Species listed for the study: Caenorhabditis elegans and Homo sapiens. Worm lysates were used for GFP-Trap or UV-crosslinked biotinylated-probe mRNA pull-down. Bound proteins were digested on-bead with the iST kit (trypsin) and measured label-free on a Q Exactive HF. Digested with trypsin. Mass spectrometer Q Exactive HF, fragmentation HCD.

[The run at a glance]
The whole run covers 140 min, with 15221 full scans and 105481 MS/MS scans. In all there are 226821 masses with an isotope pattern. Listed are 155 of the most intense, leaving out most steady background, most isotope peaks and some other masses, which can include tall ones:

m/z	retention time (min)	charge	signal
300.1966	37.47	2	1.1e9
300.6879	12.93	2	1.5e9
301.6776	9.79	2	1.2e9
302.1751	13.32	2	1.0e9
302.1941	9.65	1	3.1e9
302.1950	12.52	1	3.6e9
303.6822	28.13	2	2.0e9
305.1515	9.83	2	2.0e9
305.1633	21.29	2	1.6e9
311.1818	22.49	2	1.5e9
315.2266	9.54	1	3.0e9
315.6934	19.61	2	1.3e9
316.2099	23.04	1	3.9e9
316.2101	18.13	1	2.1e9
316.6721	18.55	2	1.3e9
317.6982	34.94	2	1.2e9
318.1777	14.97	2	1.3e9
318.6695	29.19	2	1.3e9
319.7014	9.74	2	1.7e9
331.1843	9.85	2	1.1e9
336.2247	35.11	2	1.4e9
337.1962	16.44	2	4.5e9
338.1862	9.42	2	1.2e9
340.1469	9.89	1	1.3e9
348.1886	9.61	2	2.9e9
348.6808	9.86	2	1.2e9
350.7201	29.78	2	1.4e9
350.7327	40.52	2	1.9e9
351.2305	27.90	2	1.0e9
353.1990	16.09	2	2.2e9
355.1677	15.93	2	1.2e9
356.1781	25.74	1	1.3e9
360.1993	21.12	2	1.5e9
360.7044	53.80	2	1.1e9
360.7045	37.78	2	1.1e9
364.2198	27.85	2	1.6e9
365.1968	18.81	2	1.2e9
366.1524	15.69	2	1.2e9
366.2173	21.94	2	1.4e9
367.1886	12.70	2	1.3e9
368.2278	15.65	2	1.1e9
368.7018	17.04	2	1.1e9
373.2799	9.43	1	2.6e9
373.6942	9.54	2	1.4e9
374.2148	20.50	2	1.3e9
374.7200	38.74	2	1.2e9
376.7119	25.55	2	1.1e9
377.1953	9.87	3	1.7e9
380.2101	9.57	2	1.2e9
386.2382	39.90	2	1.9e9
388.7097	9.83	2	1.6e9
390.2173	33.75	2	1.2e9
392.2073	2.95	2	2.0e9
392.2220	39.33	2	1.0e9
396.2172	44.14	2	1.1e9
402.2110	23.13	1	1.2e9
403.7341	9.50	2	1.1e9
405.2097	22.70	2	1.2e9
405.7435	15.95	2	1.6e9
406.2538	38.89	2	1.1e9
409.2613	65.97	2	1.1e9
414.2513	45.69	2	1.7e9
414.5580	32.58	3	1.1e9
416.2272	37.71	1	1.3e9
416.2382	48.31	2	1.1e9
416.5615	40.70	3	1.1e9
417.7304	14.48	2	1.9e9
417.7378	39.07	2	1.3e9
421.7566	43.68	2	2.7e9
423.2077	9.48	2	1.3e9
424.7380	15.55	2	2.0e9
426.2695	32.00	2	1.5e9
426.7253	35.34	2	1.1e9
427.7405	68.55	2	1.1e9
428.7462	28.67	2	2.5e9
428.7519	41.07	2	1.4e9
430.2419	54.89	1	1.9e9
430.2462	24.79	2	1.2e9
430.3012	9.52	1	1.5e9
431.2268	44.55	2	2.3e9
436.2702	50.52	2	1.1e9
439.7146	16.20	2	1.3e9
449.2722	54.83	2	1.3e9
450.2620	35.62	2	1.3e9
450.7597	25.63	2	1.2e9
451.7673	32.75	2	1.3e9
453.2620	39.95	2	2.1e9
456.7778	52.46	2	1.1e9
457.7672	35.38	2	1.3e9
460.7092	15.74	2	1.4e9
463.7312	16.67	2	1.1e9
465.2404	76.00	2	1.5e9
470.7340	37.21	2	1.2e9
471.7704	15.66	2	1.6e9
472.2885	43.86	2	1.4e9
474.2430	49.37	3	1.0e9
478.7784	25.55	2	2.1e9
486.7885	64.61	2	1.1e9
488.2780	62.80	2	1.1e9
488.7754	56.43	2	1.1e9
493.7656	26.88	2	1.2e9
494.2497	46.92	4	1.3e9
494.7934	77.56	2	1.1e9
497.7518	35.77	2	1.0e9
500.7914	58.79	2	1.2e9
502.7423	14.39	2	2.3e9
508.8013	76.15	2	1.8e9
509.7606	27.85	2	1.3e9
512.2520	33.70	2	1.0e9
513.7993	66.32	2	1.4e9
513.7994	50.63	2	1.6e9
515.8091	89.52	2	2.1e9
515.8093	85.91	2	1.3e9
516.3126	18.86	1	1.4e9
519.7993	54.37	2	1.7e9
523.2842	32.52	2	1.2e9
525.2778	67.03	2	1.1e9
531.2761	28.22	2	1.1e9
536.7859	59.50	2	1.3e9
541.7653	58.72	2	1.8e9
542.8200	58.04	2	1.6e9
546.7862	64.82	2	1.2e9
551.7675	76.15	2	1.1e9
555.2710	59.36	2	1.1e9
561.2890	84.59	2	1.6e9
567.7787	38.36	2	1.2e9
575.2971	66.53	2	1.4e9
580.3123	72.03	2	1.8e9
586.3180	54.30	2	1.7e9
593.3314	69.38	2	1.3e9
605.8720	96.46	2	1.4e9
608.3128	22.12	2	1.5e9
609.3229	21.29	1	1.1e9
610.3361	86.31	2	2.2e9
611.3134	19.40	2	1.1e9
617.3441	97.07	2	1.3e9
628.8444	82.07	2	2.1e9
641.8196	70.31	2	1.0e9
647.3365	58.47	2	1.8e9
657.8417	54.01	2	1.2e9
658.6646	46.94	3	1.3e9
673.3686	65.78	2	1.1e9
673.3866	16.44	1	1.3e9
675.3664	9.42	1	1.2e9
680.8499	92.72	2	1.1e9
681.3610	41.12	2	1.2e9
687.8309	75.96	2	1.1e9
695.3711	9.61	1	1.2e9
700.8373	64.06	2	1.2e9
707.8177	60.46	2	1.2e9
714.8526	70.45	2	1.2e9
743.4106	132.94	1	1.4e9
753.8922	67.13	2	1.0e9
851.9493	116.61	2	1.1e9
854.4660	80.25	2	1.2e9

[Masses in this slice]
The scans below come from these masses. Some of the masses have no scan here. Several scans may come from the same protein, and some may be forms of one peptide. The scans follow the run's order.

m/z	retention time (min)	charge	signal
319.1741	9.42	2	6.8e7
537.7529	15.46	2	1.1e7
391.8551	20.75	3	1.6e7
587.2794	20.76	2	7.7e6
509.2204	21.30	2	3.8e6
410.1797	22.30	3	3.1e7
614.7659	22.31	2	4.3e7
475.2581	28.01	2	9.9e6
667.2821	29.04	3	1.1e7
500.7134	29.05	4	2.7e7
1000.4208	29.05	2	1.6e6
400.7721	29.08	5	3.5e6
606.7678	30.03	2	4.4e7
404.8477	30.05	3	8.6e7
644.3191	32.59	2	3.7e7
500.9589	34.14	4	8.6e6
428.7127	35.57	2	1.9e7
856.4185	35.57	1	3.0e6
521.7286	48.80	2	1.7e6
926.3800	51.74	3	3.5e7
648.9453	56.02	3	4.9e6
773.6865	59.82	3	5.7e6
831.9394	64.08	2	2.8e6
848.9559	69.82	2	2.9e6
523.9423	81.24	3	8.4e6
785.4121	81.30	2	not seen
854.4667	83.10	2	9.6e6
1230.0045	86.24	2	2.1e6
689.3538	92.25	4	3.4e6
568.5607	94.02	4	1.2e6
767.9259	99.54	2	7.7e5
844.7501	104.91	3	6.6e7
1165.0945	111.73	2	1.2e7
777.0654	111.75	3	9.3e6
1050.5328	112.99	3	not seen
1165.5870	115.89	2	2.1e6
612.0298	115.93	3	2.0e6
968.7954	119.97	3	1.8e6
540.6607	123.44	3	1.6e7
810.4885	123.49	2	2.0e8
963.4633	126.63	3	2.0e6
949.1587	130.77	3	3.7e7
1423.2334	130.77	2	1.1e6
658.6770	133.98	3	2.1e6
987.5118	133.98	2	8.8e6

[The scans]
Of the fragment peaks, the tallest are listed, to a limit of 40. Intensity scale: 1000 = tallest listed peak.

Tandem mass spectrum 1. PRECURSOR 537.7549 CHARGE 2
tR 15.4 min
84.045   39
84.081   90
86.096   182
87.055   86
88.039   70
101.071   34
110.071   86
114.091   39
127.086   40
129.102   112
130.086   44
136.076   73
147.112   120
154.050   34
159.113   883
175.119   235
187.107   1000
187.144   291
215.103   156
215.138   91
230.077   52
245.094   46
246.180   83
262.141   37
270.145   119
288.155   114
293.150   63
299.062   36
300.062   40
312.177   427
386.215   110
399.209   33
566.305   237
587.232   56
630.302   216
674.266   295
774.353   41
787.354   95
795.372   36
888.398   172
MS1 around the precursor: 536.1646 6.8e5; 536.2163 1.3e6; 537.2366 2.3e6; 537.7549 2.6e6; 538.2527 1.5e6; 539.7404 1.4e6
Peptide: SVTLSC[Carbamidomethyl]DHR 99%
Source protein: Dihydrolipoyllysine-residue acetyltransferase component of pyruvate dehydrogenase complex, mitochondrial (DLAT, P10515, Homo sapiens)
Annotation:
ion	m/z
L/I immonium	86.096
D immonium	88.039
H immonium	110.071
a2	159.113
y1	175.119
b2	187.107
int. TL-CO	187.144
int. TL	215.138
b3-H2O	270.145
b3	288.155
y2	312.177
y4	587.232
y5	674.266
y6	787.354
y7	888.398

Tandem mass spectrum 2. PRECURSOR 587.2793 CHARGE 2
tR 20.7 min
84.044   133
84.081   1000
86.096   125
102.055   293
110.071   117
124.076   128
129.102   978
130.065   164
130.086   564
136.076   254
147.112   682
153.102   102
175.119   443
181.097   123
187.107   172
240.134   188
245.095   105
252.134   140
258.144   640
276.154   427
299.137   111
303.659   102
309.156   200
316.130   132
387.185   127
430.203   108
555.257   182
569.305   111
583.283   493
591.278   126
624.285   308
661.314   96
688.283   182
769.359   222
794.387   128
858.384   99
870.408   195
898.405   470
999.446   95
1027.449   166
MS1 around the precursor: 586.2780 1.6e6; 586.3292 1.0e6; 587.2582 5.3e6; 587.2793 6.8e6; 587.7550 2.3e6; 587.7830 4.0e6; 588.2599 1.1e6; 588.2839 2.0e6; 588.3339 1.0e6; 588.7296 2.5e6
Peptide: VPRDDWEEK 99%
Source protein: Matrin-3 (MATR3, P43243, Homo sapiens)
Annotation:
ion	m/z
E-H2O immonium	84.044
K-NH3 immonium	84.081
E immonium	102.055
y1-H2O	129.102
y1-NH3	130.086
y1	147.112
y2-H2O	258.144
y2	276.154
y3-H2O	387.185
b5	583.283
y4	591.278
b6	769.359
a7	870.408
b7	898.405
a8	999.446
b8	1027.449

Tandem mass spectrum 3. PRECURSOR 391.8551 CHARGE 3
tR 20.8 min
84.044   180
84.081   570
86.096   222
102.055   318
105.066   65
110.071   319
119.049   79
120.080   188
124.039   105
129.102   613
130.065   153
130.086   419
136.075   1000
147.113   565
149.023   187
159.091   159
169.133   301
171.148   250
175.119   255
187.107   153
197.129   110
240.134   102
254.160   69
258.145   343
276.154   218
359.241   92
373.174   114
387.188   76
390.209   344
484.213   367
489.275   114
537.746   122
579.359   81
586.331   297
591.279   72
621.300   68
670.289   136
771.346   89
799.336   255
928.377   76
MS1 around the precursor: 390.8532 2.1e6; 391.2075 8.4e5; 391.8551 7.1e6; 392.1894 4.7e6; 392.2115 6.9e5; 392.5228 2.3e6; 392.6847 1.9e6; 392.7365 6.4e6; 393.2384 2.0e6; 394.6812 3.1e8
Same neutral mass as scan 2, at another charge and at about the same time. Shared peaks include scan 2's y1, y2 and y4.
Peptide: VPRDDWEEK 99%
Source protein: Matrin-3 (MATR3, P43243, Homo sapiens)
Annotation:
ion	m/z
E-H2O immonium	84.044
K-NH3 immonium	84.081
E immonium	102.055
y1-H2O	129.102
y1-NH3	130.086
y1	147.113
W immonium	159.091
a2	169.133
b2	197.129
y2-H2O	258.145
y2	276.154
y3-H2O	387.188
int. PRDD	484.213
y8^2+	537.746
y4	591.279
int. PRDDW	670.289
int. PRDDWE	799.336

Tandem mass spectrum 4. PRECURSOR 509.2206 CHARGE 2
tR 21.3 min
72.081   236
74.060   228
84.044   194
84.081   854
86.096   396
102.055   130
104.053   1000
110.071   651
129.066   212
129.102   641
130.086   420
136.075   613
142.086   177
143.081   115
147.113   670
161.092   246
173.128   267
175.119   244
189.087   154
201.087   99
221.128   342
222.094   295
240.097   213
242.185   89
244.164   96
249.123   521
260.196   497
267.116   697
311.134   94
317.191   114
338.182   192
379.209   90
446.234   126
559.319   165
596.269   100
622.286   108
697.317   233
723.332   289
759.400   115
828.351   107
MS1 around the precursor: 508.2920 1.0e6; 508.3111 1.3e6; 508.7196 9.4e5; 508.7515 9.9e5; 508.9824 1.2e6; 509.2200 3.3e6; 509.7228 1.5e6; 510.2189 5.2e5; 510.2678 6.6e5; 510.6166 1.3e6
Peptide: MYTSC[Carbamidomethyl]VEK 80% or TSMTEEYR selected as M+1 15%
Source protein: Ubiquinol-cytochrome c reductase complex assembly factor 1 (UQCC1, Q9NVA1, Homo sapiens), if the peptide is right
Annotation for the leading candidate:
ion	m/z
V immonium	72.081
T immonium	74.060
E-H2O immonium	84.044
K-NH3 immonium	84.081
E immonium	102.055
M immonium	104.053
y1-H2O	129.102
y1-NH3	130.086
Y immonium	136.075
y1	147.113
a2	267.116
y5	622.286
y6	723.332

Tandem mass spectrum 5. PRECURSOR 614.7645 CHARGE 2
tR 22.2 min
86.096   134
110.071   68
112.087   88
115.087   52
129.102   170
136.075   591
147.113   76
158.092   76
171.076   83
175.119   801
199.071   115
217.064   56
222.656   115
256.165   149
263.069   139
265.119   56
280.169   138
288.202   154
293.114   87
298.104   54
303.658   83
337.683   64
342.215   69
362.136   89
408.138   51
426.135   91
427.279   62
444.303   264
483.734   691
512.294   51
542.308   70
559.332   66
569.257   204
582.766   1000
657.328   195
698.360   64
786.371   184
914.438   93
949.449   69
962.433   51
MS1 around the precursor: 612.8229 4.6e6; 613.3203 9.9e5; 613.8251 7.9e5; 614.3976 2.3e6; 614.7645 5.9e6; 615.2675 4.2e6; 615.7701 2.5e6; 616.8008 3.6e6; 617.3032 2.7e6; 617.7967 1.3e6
Peptide: M[Oxidation]DYEDDRLR 99%
Source protein: Matrin-3 (MATR3, P43243, Homo sapiens)
Annotation:
ion	m/z
L/I immonium	86.096
R-NH3 immonium	112.087
Y immonium	136.075
y1-NH3	158.092
y1	175.119
b2-CH4SO	199.071
b2	263.069
int. YE-CO	265.119
y4^2+	280.169
y2	288.202
int. YE	293.114
y5^2+	337.683
b3-CH4SO	362.136
int. DYE	408.138
b3	426.135
y3-NH3	427.279
y3	444.303
y7^2+	483.734
y4-NH3	542.308
y4	559.332
p-CH4SO^2+	582.766
y5-NH3	657.328
y6-NH3	786.371

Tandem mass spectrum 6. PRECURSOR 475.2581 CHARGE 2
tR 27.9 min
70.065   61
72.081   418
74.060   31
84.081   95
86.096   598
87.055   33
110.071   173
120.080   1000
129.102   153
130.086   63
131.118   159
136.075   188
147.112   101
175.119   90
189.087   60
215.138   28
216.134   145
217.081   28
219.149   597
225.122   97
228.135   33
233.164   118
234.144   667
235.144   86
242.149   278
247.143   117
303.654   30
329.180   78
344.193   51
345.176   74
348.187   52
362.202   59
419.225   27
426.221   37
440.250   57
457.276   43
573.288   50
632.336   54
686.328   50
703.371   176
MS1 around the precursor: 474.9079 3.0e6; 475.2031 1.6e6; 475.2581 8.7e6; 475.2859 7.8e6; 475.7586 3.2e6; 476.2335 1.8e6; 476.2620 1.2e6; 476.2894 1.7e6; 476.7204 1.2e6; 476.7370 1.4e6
Peptide: FVAGVGANSK 99%
Source protein: GTP-binding protein 10 (GTPBP10, A4D1E9, Homo sapiens)
Annotation:
ion	m/z
V immonium	72.081
K-NH3 immonium	84.081
N immonium	87.055
F immonium	120.080
y1-H2O	129.102
y1-NH3	130.086
y1	147.112
y2-H2O	216.134
a2	219.149
int. VAG	228.135
y2	234.144
b2	247.143
y3	348.187
y4	419.225
y7	632.336
y8	703.371

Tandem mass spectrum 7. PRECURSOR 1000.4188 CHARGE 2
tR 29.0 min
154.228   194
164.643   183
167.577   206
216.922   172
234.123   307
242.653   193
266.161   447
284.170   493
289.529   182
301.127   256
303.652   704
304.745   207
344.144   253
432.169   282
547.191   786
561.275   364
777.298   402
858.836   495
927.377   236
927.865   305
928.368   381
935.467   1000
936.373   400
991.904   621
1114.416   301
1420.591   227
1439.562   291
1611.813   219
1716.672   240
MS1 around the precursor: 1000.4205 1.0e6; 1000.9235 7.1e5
Peptide: C[Carbamidomethyl]RDDSFFGETSHNYHK 99%
Source protein: Matrin-3 (MATR3, P43243, Homo sapiens)
Annotation:
ion	m/z
y2-H2O	266.161
y2	284.170
int. YH	301.127
b3	432.169
b4	547.191
y4	561.275
b13^2+	777.298
b14^2+	858.836
b15^2+	927.377
b7	928.368
p-NH3^2+	991.904
b9	1114.416
b12	1439.562
b14	1716.672

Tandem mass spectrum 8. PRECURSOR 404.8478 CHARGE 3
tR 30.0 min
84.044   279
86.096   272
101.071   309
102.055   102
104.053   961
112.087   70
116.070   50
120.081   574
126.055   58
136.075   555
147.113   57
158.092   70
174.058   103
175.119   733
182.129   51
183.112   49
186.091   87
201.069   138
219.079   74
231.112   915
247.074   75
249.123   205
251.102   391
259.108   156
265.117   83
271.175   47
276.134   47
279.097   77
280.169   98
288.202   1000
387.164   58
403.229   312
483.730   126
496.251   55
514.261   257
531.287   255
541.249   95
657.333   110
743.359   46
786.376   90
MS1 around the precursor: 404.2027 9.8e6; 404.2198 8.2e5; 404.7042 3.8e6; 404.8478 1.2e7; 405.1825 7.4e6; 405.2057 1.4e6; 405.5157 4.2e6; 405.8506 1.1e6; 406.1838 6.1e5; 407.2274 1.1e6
Relative to scan 5, this peptide measures about 15.99 Da lighter. The peaks in common include that scan's y1, y2, y4^2+ and y7^2+. Moved by the same mass: that scan's b2 to 247.074.
Peptide: MDYEDDRLR 95%
Source protein: Matrin-3 (MATR3, P43243, Homo sapiens)
Annotation:
ion	m/z
E-H2O immonium	84.044
L/I immonium	86.096
E immonium	102.055
M immonium	104.053
R-NH3 immonium	112.087
Y immonium	136.075
y1-NH3	158.092
y1	175.119
a2	219.079
b2	247.074
int. DY-CO	251.102
y2-NH3	271.175
int. DY	279.097
y4^2+	280.169
y2	288.202
int. DDR	387.164
y7^2+	483.730
y8^2+	541.249
y5-NH3	657.333
y6-NH3	786.376

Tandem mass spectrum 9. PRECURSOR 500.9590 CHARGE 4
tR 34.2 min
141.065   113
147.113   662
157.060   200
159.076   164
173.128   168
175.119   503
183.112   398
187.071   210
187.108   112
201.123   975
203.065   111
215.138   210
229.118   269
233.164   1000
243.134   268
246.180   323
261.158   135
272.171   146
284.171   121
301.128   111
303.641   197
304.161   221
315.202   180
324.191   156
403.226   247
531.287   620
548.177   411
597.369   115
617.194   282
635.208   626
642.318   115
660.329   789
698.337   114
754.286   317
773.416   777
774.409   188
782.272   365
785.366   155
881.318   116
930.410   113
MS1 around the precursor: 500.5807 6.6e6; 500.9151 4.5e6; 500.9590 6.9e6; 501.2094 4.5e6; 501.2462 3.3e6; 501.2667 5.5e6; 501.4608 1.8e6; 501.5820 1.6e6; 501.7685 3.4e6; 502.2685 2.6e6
Peptide: not identified

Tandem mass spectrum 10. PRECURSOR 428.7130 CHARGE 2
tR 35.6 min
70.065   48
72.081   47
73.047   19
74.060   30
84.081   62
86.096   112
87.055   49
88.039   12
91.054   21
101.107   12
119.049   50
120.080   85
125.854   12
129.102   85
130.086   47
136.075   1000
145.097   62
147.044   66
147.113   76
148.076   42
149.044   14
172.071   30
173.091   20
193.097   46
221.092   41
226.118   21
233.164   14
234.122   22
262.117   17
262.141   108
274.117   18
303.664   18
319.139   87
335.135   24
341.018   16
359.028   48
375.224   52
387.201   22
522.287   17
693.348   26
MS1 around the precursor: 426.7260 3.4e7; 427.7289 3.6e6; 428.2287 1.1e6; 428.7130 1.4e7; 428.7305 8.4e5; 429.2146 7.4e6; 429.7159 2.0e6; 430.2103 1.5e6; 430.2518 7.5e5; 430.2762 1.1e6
Peptide: YGNFIDK 99%
Source protein: GTP-binding protein 10 (GTPBP10, A4D1E9, Homo sapiens)
Annotation:
ion	m/z
K-NH3 immonium	84.081
L/I immonium	86.096
N immonium	87.055
D immonium	88.039
K immonium	101.107
F immonium	120.080
y1-H2O	129.102
y1-NH3	130.086
Y immonium	136.075
y1	147.113
int. GN	172.071
a2	193.097
b2	221.092
int. NF-CO	234.122
int. NF	262.117
y2	262.141
int. GNF	319.139
b3	335.135
y3	375.224
y4	522.287
y6	693.348

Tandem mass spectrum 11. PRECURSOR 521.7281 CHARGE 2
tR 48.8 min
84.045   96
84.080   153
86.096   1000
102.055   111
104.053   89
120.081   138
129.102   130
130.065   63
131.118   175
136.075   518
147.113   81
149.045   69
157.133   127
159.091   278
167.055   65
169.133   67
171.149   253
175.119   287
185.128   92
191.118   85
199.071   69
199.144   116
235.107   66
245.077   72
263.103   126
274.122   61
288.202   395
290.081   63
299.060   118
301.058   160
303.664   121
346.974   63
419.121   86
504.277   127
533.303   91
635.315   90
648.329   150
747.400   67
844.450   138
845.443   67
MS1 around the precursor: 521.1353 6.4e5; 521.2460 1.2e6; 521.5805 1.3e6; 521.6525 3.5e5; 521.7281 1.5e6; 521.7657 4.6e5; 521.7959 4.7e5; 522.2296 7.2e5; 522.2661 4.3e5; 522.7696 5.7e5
Peptide: EDYMTDLR 98%
Source protein: Transmembrane protein 209 (TMEM209, Q96SK2, Homo sapiens)
Annotation:
ion	m/z
E-H2O immonium	84.045
L/I immonium	86.096
a1	102.055
M immonium	104.053
Y immonium	136.075
y1	175.119
b2	245.077
y2	288.202
y4	504.277
y5	635.315
Looks chimeric with: LC[Carbamidomethyl]EEWPVDETKR/3 at m/z 521.25, with b2 274.122, y4 533.303, y5 648.329, y6 747.400, y7 844.450

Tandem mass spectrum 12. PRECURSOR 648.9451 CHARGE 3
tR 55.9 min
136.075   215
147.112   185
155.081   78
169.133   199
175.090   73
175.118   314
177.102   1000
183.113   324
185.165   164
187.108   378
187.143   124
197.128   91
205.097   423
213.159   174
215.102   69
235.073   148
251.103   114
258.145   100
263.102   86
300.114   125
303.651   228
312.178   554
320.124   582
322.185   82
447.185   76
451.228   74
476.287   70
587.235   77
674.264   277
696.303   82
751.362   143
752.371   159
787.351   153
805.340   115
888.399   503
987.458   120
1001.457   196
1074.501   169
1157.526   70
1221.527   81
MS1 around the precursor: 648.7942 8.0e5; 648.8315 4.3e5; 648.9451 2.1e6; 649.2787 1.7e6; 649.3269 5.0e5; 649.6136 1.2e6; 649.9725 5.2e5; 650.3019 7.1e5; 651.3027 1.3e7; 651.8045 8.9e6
Compared with scan 1, this peptide measures about 870.32 Da heavier. The peaks in common include that scan's y1, y2, y4, y5, y6 and y7.
Peptide: GFDVASM[Oxidation]M[Oxidation]SVTLSC[Carbamidomethyl]DHR 99%
Source protein: Dihydrolipoyllysine-residue acetyltransferase component of pyruvate dehydrogenase complex, mitochondrial (DLAT, P10515, Homo sapiens)
Annotation:
ion	m/z
y1	175.118
a2	177.102
int. SV	187.108
b2	205.097
int. DV	215.102
int. SM[Oxidation]	235.073
int. VAS	258.145
int. FD	263.102
y2	312.178
b3	320.124
y4	587.235
y5	674.264
y6	787.351
y7	888.399
y8	987.458
y9	1074.501
y10	1221.527

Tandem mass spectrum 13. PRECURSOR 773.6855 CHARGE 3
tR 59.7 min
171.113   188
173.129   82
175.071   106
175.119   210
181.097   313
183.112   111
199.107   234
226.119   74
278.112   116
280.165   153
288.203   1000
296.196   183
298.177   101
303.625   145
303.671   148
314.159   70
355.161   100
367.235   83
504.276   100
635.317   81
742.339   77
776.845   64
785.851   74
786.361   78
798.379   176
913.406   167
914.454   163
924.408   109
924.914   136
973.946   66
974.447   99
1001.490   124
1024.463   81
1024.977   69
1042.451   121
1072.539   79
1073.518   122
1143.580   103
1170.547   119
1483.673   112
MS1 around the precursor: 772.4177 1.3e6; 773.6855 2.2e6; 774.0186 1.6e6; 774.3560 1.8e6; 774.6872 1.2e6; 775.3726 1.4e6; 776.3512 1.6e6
Against scan 11, the neutral mass is about 1276.59 Da heavier. Recurring here: scan 11's y1, y2, y4 and y5.
Peptide: SSPTVYNSPTDKEDYMTDLR 99%
Source protein: Transmembrane protein 209 (TMEM209, Q96SK2, Homo sapiens)
Annotation:
ion	m/z
int. PT-CO	171.113
b2	175.071
y1	175.119
int. PT-H2O	181.097
int. PT	199.107
int. YN	278.112
int. PTV-H2O	280.165
y2	288.203
int. PTV	298.177
b4-H2O	355.161
y4	504.276
y5	635.317
y12^2+	742.339
y13-H2O^2+	776.845
y13^2+	785.851
y6	798.379
y7	913.406
y15^2+	924.408
y15^2+ iso1	924.914
y16^2+	973.946
y16^2+ iso1	974.447
y17^2+	1024.463
y8	1042.451
y9	1170.547
y12	1483.673

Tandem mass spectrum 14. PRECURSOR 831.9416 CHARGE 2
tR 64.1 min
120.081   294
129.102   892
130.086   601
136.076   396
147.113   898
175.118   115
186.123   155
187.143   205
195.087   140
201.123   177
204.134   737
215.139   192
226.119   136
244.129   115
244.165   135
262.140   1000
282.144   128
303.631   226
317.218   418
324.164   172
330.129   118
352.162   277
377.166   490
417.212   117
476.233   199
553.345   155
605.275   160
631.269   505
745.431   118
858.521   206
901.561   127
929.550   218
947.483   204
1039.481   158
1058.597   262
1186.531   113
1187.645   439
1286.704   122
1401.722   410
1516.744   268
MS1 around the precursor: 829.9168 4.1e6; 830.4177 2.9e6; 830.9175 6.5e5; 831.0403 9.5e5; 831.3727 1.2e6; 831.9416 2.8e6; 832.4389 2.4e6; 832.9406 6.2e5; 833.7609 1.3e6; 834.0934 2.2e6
Peptide: RVLYVGGLAEEVDDK 90%
Source protein: Peptidyl-prolyl cis-trans isomerase E (PPIE, Q9UNP9, Homo sapiens)
Annotation:
ion	m/z
y1-H2O	129.102
y1-NH3	130.086
Y immonium	136.076
y1	147.113
y2-H2O	244.129
y2	262.140
int. AEE	330.129
y3	377.166
y4	476.233
y5	605.275
b7	745.431
b8	858.521
a9	901.561
b9	929.550
b10	1058.597
b11	1187.645
b12	1286.704
b13	1401.722
b14	1516.744

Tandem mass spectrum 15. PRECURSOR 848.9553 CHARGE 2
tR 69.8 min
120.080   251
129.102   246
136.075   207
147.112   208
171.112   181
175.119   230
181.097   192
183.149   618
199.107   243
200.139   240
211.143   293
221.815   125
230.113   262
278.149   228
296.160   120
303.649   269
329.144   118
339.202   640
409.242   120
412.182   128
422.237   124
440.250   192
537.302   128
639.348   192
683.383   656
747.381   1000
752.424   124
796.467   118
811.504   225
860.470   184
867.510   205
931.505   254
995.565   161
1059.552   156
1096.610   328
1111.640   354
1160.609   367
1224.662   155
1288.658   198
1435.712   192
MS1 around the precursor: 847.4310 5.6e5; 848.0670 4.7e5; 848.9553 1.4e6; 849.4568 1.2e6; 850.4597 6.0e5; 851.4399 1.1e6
Peptide: PTPIQTQAIPAIM[Oxidation]SGR 99%
Source protein: Probable ATP-dependent RNA helicase DDX46 (DDX46, Q7L014, Homo sapiens)
Annotation:
ion	m/z
a2	171.112
y1	175.119
b2-H2O	181.097
b2	199.107
b3-H2O	278.149
b3	296.160
int. PIQ	339.202
b4	409.242
int. TPIQ	440.250
b5	537.302
int. PIQTQA	639.348
y7-CH4SO	683.383
y7	747.381
y8-CH4SO	796.467
y8	860.470
y9	931.505
y10-CH4SO	995.565
y10	1059.552
y11-CH4SO	1096.610
y11	1160.609
y12-CH4SO	1224.662
y12	1288.658

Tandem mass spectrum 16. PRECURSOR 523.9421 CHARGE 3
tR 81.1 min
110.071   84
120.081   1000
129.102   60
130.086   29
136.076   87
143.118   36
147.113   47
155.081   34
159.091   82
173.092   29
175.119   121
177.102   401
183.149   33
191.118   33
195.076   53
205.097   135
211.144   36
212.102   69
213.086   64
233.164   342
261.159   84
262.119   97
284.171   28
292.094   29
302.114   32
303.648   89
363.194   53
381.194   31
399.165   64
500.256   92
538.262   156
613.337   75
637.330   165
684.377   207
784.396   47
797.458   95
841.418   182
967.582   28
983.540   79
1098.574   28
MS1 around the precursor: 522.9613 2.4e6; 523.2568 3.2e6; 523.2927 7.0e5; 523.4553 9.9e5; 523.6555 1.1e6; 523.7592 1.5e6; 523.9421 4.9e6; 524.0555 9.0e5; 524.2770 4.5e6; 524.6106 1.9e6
Peptide: FINPDWIALHTSR 99%
Source protein: Dolichyl pyrophosphate Man9GlcNAc2 alpha-1,3-glucosyltransferase (ALG6, Q9Y672, Homo sapiens)
Annotation:
ion	m/z
H immonium	110.071
F immonium	120.081
W immonium	159.091
y1	175.119
int. NP	212.102
int. PD	213.086
a2	233.164
b2	261.159
int. DW	302.114
y3	363.194
int. PDW	399.165
y4	500.256
y5	613.337
y6	684.377
y7	797.458
y8	983.540
y9	1098.574
Looks chimeric with: GFGFVSFER/2 at m/z 523.26, with b2 205.097, b3 262.119, y4 538.262, y5 637.330, y6 784.396, y7 841.418

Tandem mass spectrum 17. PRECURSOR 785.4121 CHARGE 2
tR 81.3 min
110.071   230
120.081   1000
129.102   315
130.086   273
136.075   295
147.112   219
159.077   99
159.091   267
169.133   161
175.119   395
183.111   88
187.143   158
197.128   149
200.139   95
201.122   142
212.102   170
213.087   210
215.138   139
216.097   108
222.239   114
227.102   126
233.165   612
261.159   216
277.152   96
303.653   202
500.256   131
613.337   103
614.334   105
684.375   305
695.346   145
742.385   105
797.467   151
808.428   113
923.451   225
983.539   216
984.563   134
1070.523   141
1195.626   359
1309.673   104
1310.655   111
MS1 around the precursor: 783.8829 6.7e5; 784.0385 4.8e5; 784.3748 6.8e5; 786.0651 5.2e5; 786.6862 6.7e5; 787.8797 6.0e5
Same neutral mass as scan 16, in a different charge state and at about the same time. Shared peaks include that scan's b2, y1, y4, y5, y6, y7 and y8.
Peptide: FINPDWIALHTSR 99%
Source protein: Dolichyl pyrophosphate Man9GlcNAc2 alpha-1,3-glucosyltransferase (ALG6, Q9Y672, Homo sapiens)
Annotation:
ion	m/z
H immonium	110.071
F immonium	120.081
W immonium	159.091
y1	175.119
int. NP	212.102
int. PD	213.087
a2	233.165
b2	261.159
y4	500.256
y5	613.337
y6	684.375
y7	797.467
y8	983.539
y10	1195.626
y11	1309.673

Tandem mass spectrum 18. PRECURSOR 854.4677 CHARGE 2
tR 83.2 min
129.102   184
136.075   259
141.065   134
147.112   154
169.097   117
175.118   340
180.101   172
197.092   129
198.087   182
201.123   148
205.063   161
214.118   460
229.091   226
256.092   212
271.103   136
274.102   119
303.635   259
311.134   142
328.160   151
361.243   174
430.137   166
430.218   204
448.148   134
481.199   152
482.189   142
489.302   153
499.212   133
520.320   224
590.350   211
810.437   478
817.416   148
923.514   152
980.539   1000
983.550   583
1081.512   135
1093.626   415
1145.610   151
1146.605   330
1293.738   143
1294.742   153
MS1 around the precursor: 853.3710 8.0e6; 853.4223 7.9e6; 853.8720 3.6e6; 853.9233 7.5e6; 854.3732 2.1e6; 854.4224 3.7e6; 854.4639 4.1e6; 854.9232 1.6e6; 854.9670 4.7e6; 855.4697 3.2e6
Peptide: no confident match

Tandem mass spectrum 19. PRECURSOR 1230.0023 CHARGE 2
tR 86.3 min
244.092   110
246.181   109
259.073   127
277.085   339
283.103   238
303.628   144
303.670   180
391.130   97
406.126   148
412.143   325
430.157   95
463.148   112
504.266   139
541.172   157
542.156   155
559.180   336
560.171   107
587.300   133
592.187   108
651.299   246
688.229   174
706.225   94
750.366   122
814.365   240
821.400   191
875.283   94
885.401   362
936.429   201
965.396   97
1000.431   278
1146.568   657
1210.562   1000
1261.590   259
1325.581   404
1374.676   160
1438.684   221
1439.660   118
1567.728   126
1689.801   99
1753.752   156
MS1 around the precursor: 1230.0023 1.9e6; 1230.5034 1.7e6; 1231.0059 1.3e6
Peptide: EGNEM[Oxidation]EGEELDPLDAYM[Oxidation]EEVK 99%
Source protein: Probable ATP-dependent RNA helicase DDX46 (DDX46, Q7L014, Homo sapiens)
Annotation:
ion	m/z
int. NE	244.092
y2	246.181
int. EM[Oxidation]-H2O	259.073
int. EM[Oxidation]	277.085
b3-H2O	283.103
int. NEM[Oxidation]	391.130
int. EM[Oxidation]E	406.126
b4-H2O	412.143
b4	430.157
int. EM[Oxidation]EG	463.148
y4	504.266
b5-H2O	559.180
b5-NH3	560.171
y5-CH4SO	587.300
y5	651.299
b6-H2O	688.229
b6	706.225
y6-CH4SO	750.366
y6	814.365
y7-CH4SO	821.400
b8-NH3	875.283
y7	885.401
y8-CH4SO	936.429
y8	1000.431
y10-CH4SO	1146.568
y10	1210.562
y11-CH4SO	1261.590
y11	1325.581
y12-CH4SO	1374.676
y12	1438.684
y13	1567.728

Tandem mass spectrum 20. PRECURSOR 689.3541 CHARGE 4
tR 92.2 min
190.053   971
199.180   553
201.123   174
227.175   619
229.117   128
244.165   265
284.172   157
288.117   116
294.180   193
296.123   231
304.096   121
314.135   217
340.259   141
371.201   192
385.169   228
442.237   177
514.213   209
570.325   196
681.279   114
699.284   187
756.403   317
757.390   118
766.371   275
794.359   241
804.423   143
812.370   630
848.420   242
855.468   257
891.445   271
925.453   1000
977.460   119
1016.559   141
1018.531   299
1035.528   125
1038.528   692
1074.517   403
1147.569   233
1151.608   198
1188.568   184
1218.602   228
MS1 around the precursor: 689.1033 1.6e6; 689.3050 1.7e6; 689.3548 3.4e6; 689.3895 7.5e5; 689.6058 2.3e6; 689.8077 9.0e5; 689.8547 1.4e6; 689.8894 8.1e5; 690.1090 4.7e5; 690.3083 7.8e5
Peptide: not identified

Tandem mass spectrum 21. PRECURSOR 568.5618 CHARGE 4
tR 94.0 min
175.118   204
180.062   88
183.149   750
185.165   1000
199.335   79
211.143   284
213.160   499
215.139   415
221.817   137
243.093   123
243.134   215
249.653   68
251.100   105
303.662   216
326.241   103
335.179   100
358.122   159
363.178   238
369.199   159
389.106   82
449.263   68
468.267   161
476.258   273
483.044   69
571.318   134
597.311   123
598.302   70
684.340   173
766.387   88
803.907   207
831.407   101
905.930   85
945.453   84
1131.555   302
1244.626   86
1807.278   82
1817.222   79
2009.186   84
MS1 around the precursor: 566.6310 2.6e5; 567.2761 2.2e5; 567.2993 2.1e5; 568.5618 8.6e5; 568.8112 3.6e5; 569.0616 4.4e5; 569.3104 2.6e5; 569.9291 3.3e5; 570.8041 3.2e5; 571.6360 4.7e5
Peptide: LVLEPIPGAHISVNFSEVGHR 99%
Source protein: Ras-associating and dilute domain-containing protein (RADIL, Q96JH8, Homo sapiens)
Annotation:
ion	m/z
y1	175.118
int. PI-CO	183.149
a2	185.165
int. PI	211.143
b2	213.160
int. LE-CO	215.139
int. LE	243.134
b3	326.241
int. PGAH	363.178
y3	369.199
y4	468.267
int. PGAHI	476.258
y5	597.311
y6	684.340
y15^2+	803.907
y7	831.407
y8	945.453
y10	1131.555
y11	1244.626

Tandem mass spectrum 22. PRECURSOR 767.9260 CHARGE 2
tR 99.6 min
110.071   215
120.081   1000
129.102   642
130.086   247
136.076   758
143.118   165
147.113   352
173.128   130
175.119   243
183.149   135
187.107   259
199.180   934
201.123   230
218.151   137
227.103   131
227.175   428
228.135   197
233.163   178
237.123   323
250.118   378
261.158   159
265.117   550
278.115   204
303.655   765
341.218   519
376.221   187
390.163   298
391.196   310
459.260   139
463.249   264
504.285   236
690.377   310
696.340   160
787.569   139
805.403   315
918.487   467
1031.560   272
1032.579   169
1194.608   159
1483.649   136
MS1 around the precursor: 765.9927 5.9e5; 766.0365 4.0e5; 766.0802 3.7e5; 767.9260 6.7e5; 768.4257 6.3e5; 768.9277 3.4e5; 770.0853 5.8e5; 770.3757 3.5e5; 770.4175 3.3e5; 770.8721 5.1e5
Peptide: LLNYLLDNLSGTAK 99%
Source protein: CCR4-NOT transcription complex subunit 6 (CNOT6, Q9ULM6, Homo sapiens)
Annotation:
ion	m/z
y1-H2O	129.102
y1-NH3	130.086
Y immonium	136.076
y1	147.113
a2	199.180
y2-NH3	201.123
y2	218.151
b2	227.175
int. LN	228.135
int. NY-CO	250.118
int. NY	278.115
b3	341.218
y4	376.221
int. LNY	391.196
y5	463.249
b4	504.285
y7	690.377
y8	805.403
y9	918.487
y10	1031.560

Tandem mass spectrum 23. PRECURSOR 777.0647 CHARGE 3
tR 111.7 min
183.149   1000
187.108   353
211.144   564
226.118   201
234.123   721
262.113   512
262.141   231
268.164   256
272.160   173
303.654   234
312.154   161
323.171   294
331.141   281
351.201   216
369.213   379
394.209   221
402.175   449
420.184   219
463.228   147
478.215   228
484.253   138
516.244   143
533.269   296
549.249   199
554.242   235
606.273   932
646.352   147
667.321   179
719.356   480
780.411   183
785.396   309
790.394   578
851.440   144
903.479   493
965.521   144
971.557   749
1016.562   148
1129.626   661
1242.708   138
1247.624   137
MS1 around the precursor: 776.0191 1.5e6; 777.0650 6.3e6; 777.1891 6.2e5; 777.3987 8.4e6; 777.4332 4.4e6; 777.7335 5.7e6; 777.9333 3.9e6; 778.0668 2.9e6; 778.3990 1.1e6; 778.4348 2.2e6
Peptide: NFSAIINPPQAC[Carbamidomethyl]ILAIGASEDK 99%
Source protein: Dihydrolipoyllysine-residue acetyltransferase component of pyruvate dehydrogenase complex, mitochondrial (DLAT, P10515, Homo sapiens)
Annotation:
ion	m/z
int. PQ	226.118
a2	234.123
y2	262.141
int. SAI	272.160
int. PPQ	323.171
b3-H2O	331.141
int. PPQA	394.209
b4-H2O	402.175
b4	420.184
y4	478.215
b5-NH3	516.244
b5	533.269
y5	549.249
int. PPQAC[Carbamidomethyl]	554.242
y6	606.273
b6	646.352
int. PPQAC[Carbamidomethyl]I	667.321
y7	719.356
y15^2+	785.396
y8	790.394
y9	903.479
y10	1016.562
y12	1247.624
Looks chimeric with: DVPLGTPLC[Carbamidomethyl]IIVEK/2 at m/z 777.43, with b3 312.154, y8 971.557, y10 1129.626, y11 1242.708

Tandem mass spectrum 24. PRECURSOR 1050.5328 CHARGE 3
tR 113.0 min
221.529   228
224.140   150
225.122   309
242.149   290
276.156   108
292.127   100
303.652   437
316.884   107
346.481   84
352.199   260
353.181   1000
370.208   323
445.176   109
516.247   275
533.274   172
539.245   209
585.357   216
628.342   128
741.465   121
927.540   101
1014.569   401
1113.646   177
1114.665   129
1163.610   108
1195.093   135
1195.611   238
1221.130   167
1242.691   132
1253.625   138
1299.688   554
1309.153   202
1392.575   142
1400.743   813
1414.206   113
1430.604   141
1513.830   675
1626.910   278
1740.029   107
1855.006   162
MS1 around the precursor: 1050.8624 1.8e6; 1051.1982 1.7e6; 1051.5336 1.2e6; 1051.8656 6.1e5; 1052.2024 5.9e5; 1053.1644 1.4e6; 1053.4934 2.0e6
Peptide: QIQYLDSM[Oxidation]NGEDLLLTGEVSWRPLVEK 99%
Source protein: Ubiquinol-cytochrome c reductase complex assembly factor 1 (UQCC1, Q9NVA1, Homo sapiens)
Annotation:
ion	m/z
b2-H2O	224.140
b2-NH3	225.122
b2	242.149
y2	276.156
int. QY	292.127
b3-H2O	352.199
b3-NH3	353.181
b3	370.208
b4-NH3	516.247
b4	533.274
y5	585.357
b5-H2O	628.342
y6	741.465
y7	927.540
y8	1014.569
y9	1113.646
y21^2+	1195.093
y10	1242.691
y11	1299.688
y23^2+	1309.153
b12-H2O	1392.575
y12	1400.743
y13	1513.830
y14	1626.910
y15	1740.029
y16	1855.006

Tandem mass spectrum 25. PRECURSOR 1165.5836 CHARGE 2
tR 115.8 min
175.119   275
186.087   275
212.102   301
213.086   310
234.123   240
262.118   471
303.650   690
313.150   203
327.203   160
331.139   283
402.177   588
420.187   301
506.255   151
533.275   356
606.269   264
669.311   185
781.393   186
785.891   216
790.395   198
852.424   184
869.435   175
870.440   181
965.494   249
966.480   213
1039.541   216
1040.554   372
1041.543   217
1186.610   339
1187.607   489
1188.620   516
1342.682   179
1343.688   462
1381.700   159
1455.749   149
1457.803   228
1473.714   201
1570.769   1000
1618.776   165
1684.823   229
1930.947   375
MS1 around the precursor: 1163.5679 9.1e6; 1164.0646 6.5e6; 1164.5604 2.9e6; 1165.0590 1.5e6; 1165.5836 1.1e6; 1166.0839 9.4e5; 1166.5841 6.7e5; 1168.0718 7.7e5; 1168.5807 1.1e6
Relative to scan 23, the neutral mass is about 0.98 Da heavier. Recurring here: scan 23's b4, b5, y6 and y8. Moved by the same mass, divided by the ion's charge: scan 23's y15^2+ to 785.891.
Peptide: NFSAIINPPQ[Deamidated]AC[Carbamidomethyl]ILAIGASEDK 85%
Source protein: Dihydrolipoyllysine-residue acetyltransferase component of pyruvate dehydrogenase complex, mitochondrial (DLAT, P10515, Homo sapiens)
Annotation:
ion	m/z
a2	234.123
b2	262.118
b3-H2O	331.139
b4-H2O	402.177
b4	420.187
b5	533.275
y6	606.269
y15^2+	785.891
y8	790.395
y14	1473.714
y15	1570.769
y16	1684.823

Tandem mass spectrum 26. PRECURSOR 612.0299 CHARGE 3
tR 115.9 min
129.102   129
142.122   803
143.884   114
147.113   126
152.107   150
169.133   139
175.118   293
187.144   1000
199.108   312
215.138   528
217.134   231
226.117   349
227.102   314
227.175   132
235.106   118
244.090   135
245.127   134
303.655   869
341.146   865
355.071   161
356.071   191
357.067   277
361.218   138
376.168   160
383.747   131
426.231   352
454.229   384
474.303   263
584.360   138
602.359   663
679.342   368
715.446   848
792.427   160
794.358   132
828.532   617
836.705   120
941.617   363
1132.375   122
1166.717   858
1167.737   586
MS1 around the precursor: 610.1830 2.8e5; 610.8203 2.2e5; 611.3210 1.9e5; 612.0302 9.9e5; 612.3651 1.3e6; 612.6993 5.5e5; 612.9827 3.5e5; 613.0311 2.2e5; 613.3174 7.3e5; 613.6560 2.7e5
Peptide: ITPENLPQILLQLK[Carboxymethyl]R 75%
Source protein: Matrin-3 (MATR3, P43243, Homo sapiens), if the peptide is right
Annotation:
ion	m/z
y1	175.118
a2	187.144
int. TP	199.108
b2	215.138
int. PQ	226.117
int. PE	227.102
int. IL	227.175
int. EN	244.090
int. PEN	341.146
y2	361.218
int. PENL	454.229
y3	474.303
y4	602.359
int. PENLPQ	679.342
y5	715.446
y6	828.532
y7	941.617
y9	1166.717

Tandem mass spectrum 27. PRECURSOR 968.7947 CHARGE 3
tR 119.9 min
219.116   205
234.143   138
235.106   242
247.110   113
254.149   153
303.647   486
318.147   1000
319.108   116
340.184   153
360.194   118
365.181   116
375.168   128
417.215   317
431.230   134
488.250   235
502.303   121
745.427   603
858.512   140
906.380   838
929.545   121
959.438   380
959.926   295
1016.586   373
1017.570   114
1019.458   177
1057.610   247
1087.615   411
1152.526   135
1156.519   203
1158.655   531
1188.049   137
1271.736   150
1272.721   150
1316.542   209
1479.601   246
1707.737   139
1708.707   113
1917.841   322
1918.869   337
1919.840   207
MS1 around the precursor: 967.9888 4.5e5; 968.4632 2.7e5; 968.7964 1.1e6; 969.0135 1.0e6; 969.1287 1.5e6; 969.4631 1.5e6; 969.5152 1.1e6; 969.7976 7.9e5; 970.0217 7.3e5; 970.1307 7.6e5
Peptide: GIM[Oxidation]VLAGDTLPIEVYC[Carbamidomethyl]HLPVMC[Carbamidomethyl]EDR 90%
Source protein: H/ACA ribonucleoprotein complex subunit 2 (NHP2, Q9NX24, Homo sapiens)
Annotation:
ion	m/z
b3-CH4SO	254.149
b3	318.147
int. PIE	340.184
int. IM[Oxidation]V	360.194
b4	417.215
int. M[Oxidation]VLA	431.230
y7	906.380
y15^2+	959.438
y8	1019.458
y19^2+	1152.526
y9	1156.519
y20^2+	1188.049
y10	1316.542
y11	1479.601
y13	1707.737
y15	1917.841
Looks chimeric with: YAIC[Carbamidomethyl]SALAASALPALVMSK/2 at m/z 969.02, with y2 234.143, b2 235.106, y3 365.181, y7 745.427, y8 858.512, y9 929.545, y11 1087.615, y12 1158.655, y13 1271.736

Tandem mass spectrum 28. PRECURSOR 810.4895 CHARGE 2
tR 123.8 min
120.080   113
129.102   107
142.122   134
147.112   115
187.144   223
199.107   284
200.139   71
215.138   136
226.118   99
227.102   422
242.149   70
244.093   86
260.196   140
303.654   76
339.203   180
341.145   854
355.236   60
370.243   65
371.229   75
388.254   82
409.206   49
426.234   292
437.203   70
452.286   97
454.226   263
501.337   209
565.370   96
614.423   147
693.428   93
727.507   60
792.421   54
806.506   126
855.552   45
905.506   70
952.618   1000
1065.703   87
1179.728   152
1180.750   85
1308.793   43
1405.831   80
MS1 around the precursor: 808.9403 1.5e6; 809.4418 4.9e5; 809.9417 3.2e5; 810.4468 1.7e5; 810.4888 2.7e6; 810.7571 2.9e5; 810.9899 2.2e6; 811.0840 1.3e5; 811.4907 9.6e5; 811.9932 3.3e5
Peptide: ITPENLPQILLQLK 99%
Source protein: Matrin-3 (MATR3, P43243, Homo sapiens)
Annotation:
ion	m/z
y1-H2O	129.102
y1	147.112
a2	187.144
b2	215.138
y2	260.196
int. LPQ	339.203
int. PEN	341.145
y3-H2O	370.243
y3-NH3	371.229
y3	388.254
int. LPQI	452.286
int. PENL	454.226
y4	501.337
int. PQILL	565.370
y5	614.423
int. PQILLQ	693.428
y6	727.507
y7	855.552
y8	952.618
y9	1065.703
y10	1179.728
y11	1308.793
y12	1405.831

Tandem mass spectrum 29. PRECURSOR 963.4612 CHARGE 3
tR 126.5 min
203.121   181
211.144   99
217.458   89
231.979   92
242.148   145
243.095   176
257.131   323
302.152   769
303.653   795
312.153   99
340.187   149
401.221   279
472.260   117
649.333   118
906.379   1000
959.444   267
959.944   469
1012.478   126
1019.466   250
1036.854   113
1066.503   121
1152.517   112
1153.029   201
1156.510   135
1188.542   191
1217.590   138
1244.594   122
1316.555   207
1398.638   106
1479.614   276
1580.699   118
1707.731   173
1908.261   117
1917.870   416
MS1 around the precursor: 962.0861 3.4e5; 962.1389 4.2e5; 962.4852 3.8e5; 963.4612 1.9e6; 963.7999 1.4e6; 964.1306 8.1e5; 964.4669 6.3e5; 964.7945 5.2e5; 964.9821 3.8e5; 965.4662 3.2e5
Relative to scan 27, this peptide measures about 16.00 Da lighter. Recurring here: scan 27's y8, y9, y10, y11, y13, y15, y15^2+ and y19^2+. Shifted by that mass: that scan's b3 to 302.152, b4 to 401.221.
Peptide: GIMVLAGDTLPIEVYC[Carbamidomethyl]HLPVMC[Carbamidomethyl]EDR 90%
Source protein: H/ACA ribonucleoprotein complex subunit 2 (NHP2, Q9NX24, Homo sapiens)
Annotation:
ion	m/z
int. LP	211.144
int. LAG	242.148
b3	302.152
int. PIE	340.187
b4	401.221
y7	906.379
y15^2+	959.444
y15^2+ iso1	959.944
y8	1019.466
y17^2+	1066.503
y19^2+	1152.517
y9	1156.510
y21^2+	1244.594
y10	1316.555
y11	1479.614
y13	1707.731
y15	1917.870

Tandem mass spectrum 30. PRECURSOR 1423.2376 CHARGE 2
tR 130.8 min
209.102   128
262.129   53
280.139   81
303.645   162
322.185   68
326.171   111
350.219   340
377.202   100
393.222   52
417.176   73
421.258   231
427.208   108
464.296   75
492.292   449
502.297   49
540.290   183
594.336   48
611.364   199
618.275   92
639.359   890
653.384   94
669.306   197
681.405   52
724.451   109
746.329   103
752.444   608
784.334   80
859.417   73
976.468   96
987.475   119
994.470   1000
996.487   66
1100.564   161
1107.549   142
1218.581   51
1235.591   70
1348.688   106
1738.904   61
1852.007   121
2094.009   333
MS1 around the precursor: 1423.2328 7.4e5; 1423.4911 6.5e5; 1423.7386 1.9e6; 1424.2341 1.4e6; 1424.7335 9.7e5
Peptide: VLHAAFIPFGDITDIQIPLDYETEK 99%
Source protein: Peptidyl-prolyl cis-trans isomerase E (PPIE, Q9UNP9, Homo sapiens)
Annotation:
ion	m/z
int. HA	209.102
int. HAA	280.139
int. LHA	322.185
int. PLD	326.171
b3	350.219
y3	377.202
int. LHAA	393.222
int. PFGD	417.176
b4	421.258
int. HAAF	427.208
a5	464.296
b5	492.292
a6	611.364
int. PLDYE	618.275
b6	639.359
y5	669.306
a7	724.451
b7	752.444
y6	784.334
y8-H2O	976.468
y8	994.470
y9	1107.549
y10-NH3	1218.581
y10	1235.591
y11	1348.688
b16	1738.904
b17	1852.007
y18	2094.009

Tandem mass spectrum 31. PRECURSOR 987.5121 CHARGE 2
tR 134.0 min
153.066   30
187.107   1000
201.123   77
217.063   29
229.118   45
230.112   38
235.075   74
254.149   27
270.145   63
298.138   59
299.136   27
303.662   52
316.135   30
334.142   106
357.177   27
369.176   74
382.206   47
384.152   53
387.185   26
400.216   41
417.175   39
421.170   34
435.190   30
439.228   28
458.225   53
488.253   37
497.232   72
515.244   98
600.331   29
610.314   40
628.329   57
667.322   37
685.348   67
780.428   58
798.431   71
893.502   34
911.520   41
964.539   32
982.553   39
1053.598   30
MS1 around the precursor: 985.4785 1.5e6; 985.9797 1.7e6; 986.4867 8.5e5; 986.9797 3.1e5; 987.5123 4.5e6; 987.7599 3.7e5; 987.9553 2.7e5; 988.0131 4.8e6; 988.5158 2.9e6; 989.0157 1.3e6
Peptide: DLSAAGIGLLAAATQSLSM[Oxidation]PA 99%
Source protein: Matrin-3 (MATR3, P43243, Homo sapiens)
Annotation:
ion	m/z
y2	187.107
a2	201.123
int. SM[Oxidation]-H2O	217.063
b2	229.118
int. TQ	230.112
int. SM[Oxidation]	235.075
y3-CH4SO	270.145
b3-H2O	298.138
y3	334.142
y4-CH4SO	357.177
b4-H2O	369.176
b4	387.185
y4	421.170
int. SLSM[Oxidation]	435.190
b5	458.225
b6-H2O	497.232
b6	515.244
a7	600.331
b7-H2O	610.314
b7	628.329
b8	685.348
b9-H2O	780.428
b9	798.431
b10-H2O	893.502
b10	911.520
b11-H2O	964.539
b11	982.553
b12	1053.598

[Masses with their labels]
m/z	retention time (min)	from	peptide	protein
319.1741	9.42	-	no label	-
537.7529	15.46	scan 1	SVTLSC[Carbamidomethyl]DHR	DLAT
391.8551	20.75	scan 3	VPRDDWEEK	MATR3
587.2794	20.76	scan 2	VPRDDWEEK	MATR3
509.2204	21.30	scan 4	MYTSC[Carbamidomethyl]VEK (uncertain)	UQCC1, if the peptide is right
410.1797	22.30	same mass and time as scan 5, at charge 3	M[Oxidation]DYEDDRLR	MATR3
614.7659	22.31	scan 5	M[Oxidation]DYEDDRLR	MATR3
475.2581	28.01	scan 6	FVAGVGANSK	GTPBP10
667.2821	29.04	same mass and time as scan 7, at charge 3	C[Carbamidomethyl]RDDSFFGETSHNYHK	MATR3
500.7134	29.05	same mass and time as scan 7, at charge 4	C[Carbamidomethyl]RDDSFFGETSHNYHK	MATR3
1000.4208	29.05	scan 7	C[Carbamidomethyl]RDDSFFGETSHNYHK	MATR3
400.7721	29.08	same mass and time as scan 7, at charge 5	C[Carbamidomethyl]RDDSFFGETSHNYHK	MATR3
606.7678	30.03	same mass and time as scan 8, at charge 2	MDYEDDRLR	MATR3
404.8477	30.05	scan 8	MDYEDDRLR	MATR3
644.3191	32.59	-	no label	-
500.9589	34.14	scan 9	no label	-
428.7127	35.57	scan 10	YGNFIDK	GTPBP10
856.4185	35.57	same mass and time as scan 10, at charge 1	YGNFIDK	GTPBP10
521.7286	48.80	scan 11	EDYMTDLR	TMEM209
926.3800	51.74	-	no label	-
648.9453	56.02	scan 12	GFDVASM[Oxidation]M[Oxidation]SVTLSC[Carbamidomethyl]DHR	DLAT
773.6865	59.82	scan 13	SSPTVYNSPTDKEDYMTDLR	TMEM209
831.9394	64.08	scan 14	RVLYVGGLAEEVDDK	PPIE
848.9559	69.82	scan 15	PTPIQTQAIPAIM[Oxidation]SGR	DDX46
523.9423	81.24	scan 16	FINPDWIALHTSR	ALG6
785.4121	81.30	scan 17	FINPDWIALHTSR	ALG6
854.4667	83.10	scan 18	no label	-
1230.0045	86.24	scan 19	EGNEM[Oxidation]EGEELDPLDAYM[Oxidation]EEVK	DDX46
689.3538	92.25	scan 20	no label	-
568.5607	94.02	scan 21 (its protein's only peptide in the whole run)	LVLEPIPGAHISVNFSEVGHR	RADIL (rests on one peptide)
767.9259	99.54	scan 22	LLNYLLDNLSGTAK	CNOT6
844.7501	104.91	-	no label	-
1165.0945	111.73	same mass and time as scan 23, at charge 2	NFSAIINPPQAC[Carbamidomethyl]ILAIGASEDK	DLAT
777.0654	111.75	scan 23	NFSAIINPPQAC[Carbamidomethyl]ILAIGASEDK	DLAT
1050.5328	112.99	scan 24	QIQYLDSM[Oxidation]NGEDLLLTGEVSWRPLVEK	UQCC1
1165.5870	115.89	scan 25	NFSAIINPPQ[Deamidated]AC[Carbamidomethyl]ILAIGASEDK	DLAT
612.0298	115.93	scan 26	ITPENLPQILLQLK[Carboxymethyl]R (uncertain)	MATR3, if the peptide is right
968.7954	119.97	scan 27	GIM[Oxidation]VLAGDTLPIEVYC[Carbamidomethyl]HLPVMC[Carbamidomethyl]EDR	NHP2
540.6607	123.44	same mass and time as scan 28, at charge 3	ITPENLPQILLQLK	MATR3
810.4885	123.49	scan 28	ITPENLPQILLQLK	MATR3
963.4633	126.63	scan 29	GIMVLAGDTLPIEVYC[Carbamidomethyl]HLPVMC[Carbamidomethyl]EDR	NHP2
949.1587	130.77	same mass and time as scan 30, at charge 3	VLHAAFIPFGDITDIQIPLDYETEK	PPIE
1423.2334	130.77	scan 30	VLHAAFIPFGDITDIQIPLDYETEK	PPIE
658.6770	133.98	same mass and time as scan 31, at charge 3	DLSAAGIGLLAAATQSLSM[Oxidation]PA	MATR3
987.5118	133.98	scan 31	DLSAAGIGLLAAATQSLSM[Oxidation]PA	MATR3

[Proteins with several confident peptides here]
- Scans 1, 12, 23 and 25: 3 peptides of Dihydrolipoyllysine-residue acetyltransferase component of pyruvate dehydrogenase complex, mitochondrial (DLAT, P10515, Homo sapiens). These scans cover residues 575-596 and 605-621 of its 647 residues.
- Scans 2, 3, 5, 7, 8, 28 and 31: 5 peptides of Matrin-3 (MATR3, P43243, Homo sapiens). These scans cover residues 20-40, 133-146, 173-181, 217-225 and 230-245 of its 847 residues. Scan 26 may belong here too.
- Scans 6 and 10: 2 peptides of GTP-binding protein 10 (GTPBP10, A4D1E9, Homo sapiens). These scans cover residues 12-18 and 67-76 of its 387 residues.
- Scans 11 and 13: 2 peptides of Transmembrane protein 209 (TMEM209, Q96SK2, Homo sapiens). These scans cover residues 221-240 of its 561 residues.
- Scans 14 and 30: 2 peptides of Peptidyl-prolyl cis-trans isomerase E (PPIE, Q9UNP9, Homo sapiens). These scans cover residues 6-45 of its 301 residues.
- Scans 15 and 19: 2 peptides of Probable ATP-dependent RNA helicase DDX46 (DDX46, Q7L014, Homo sapiens). These scans cover residues 216-236 and 395-410 of its 1031 residues.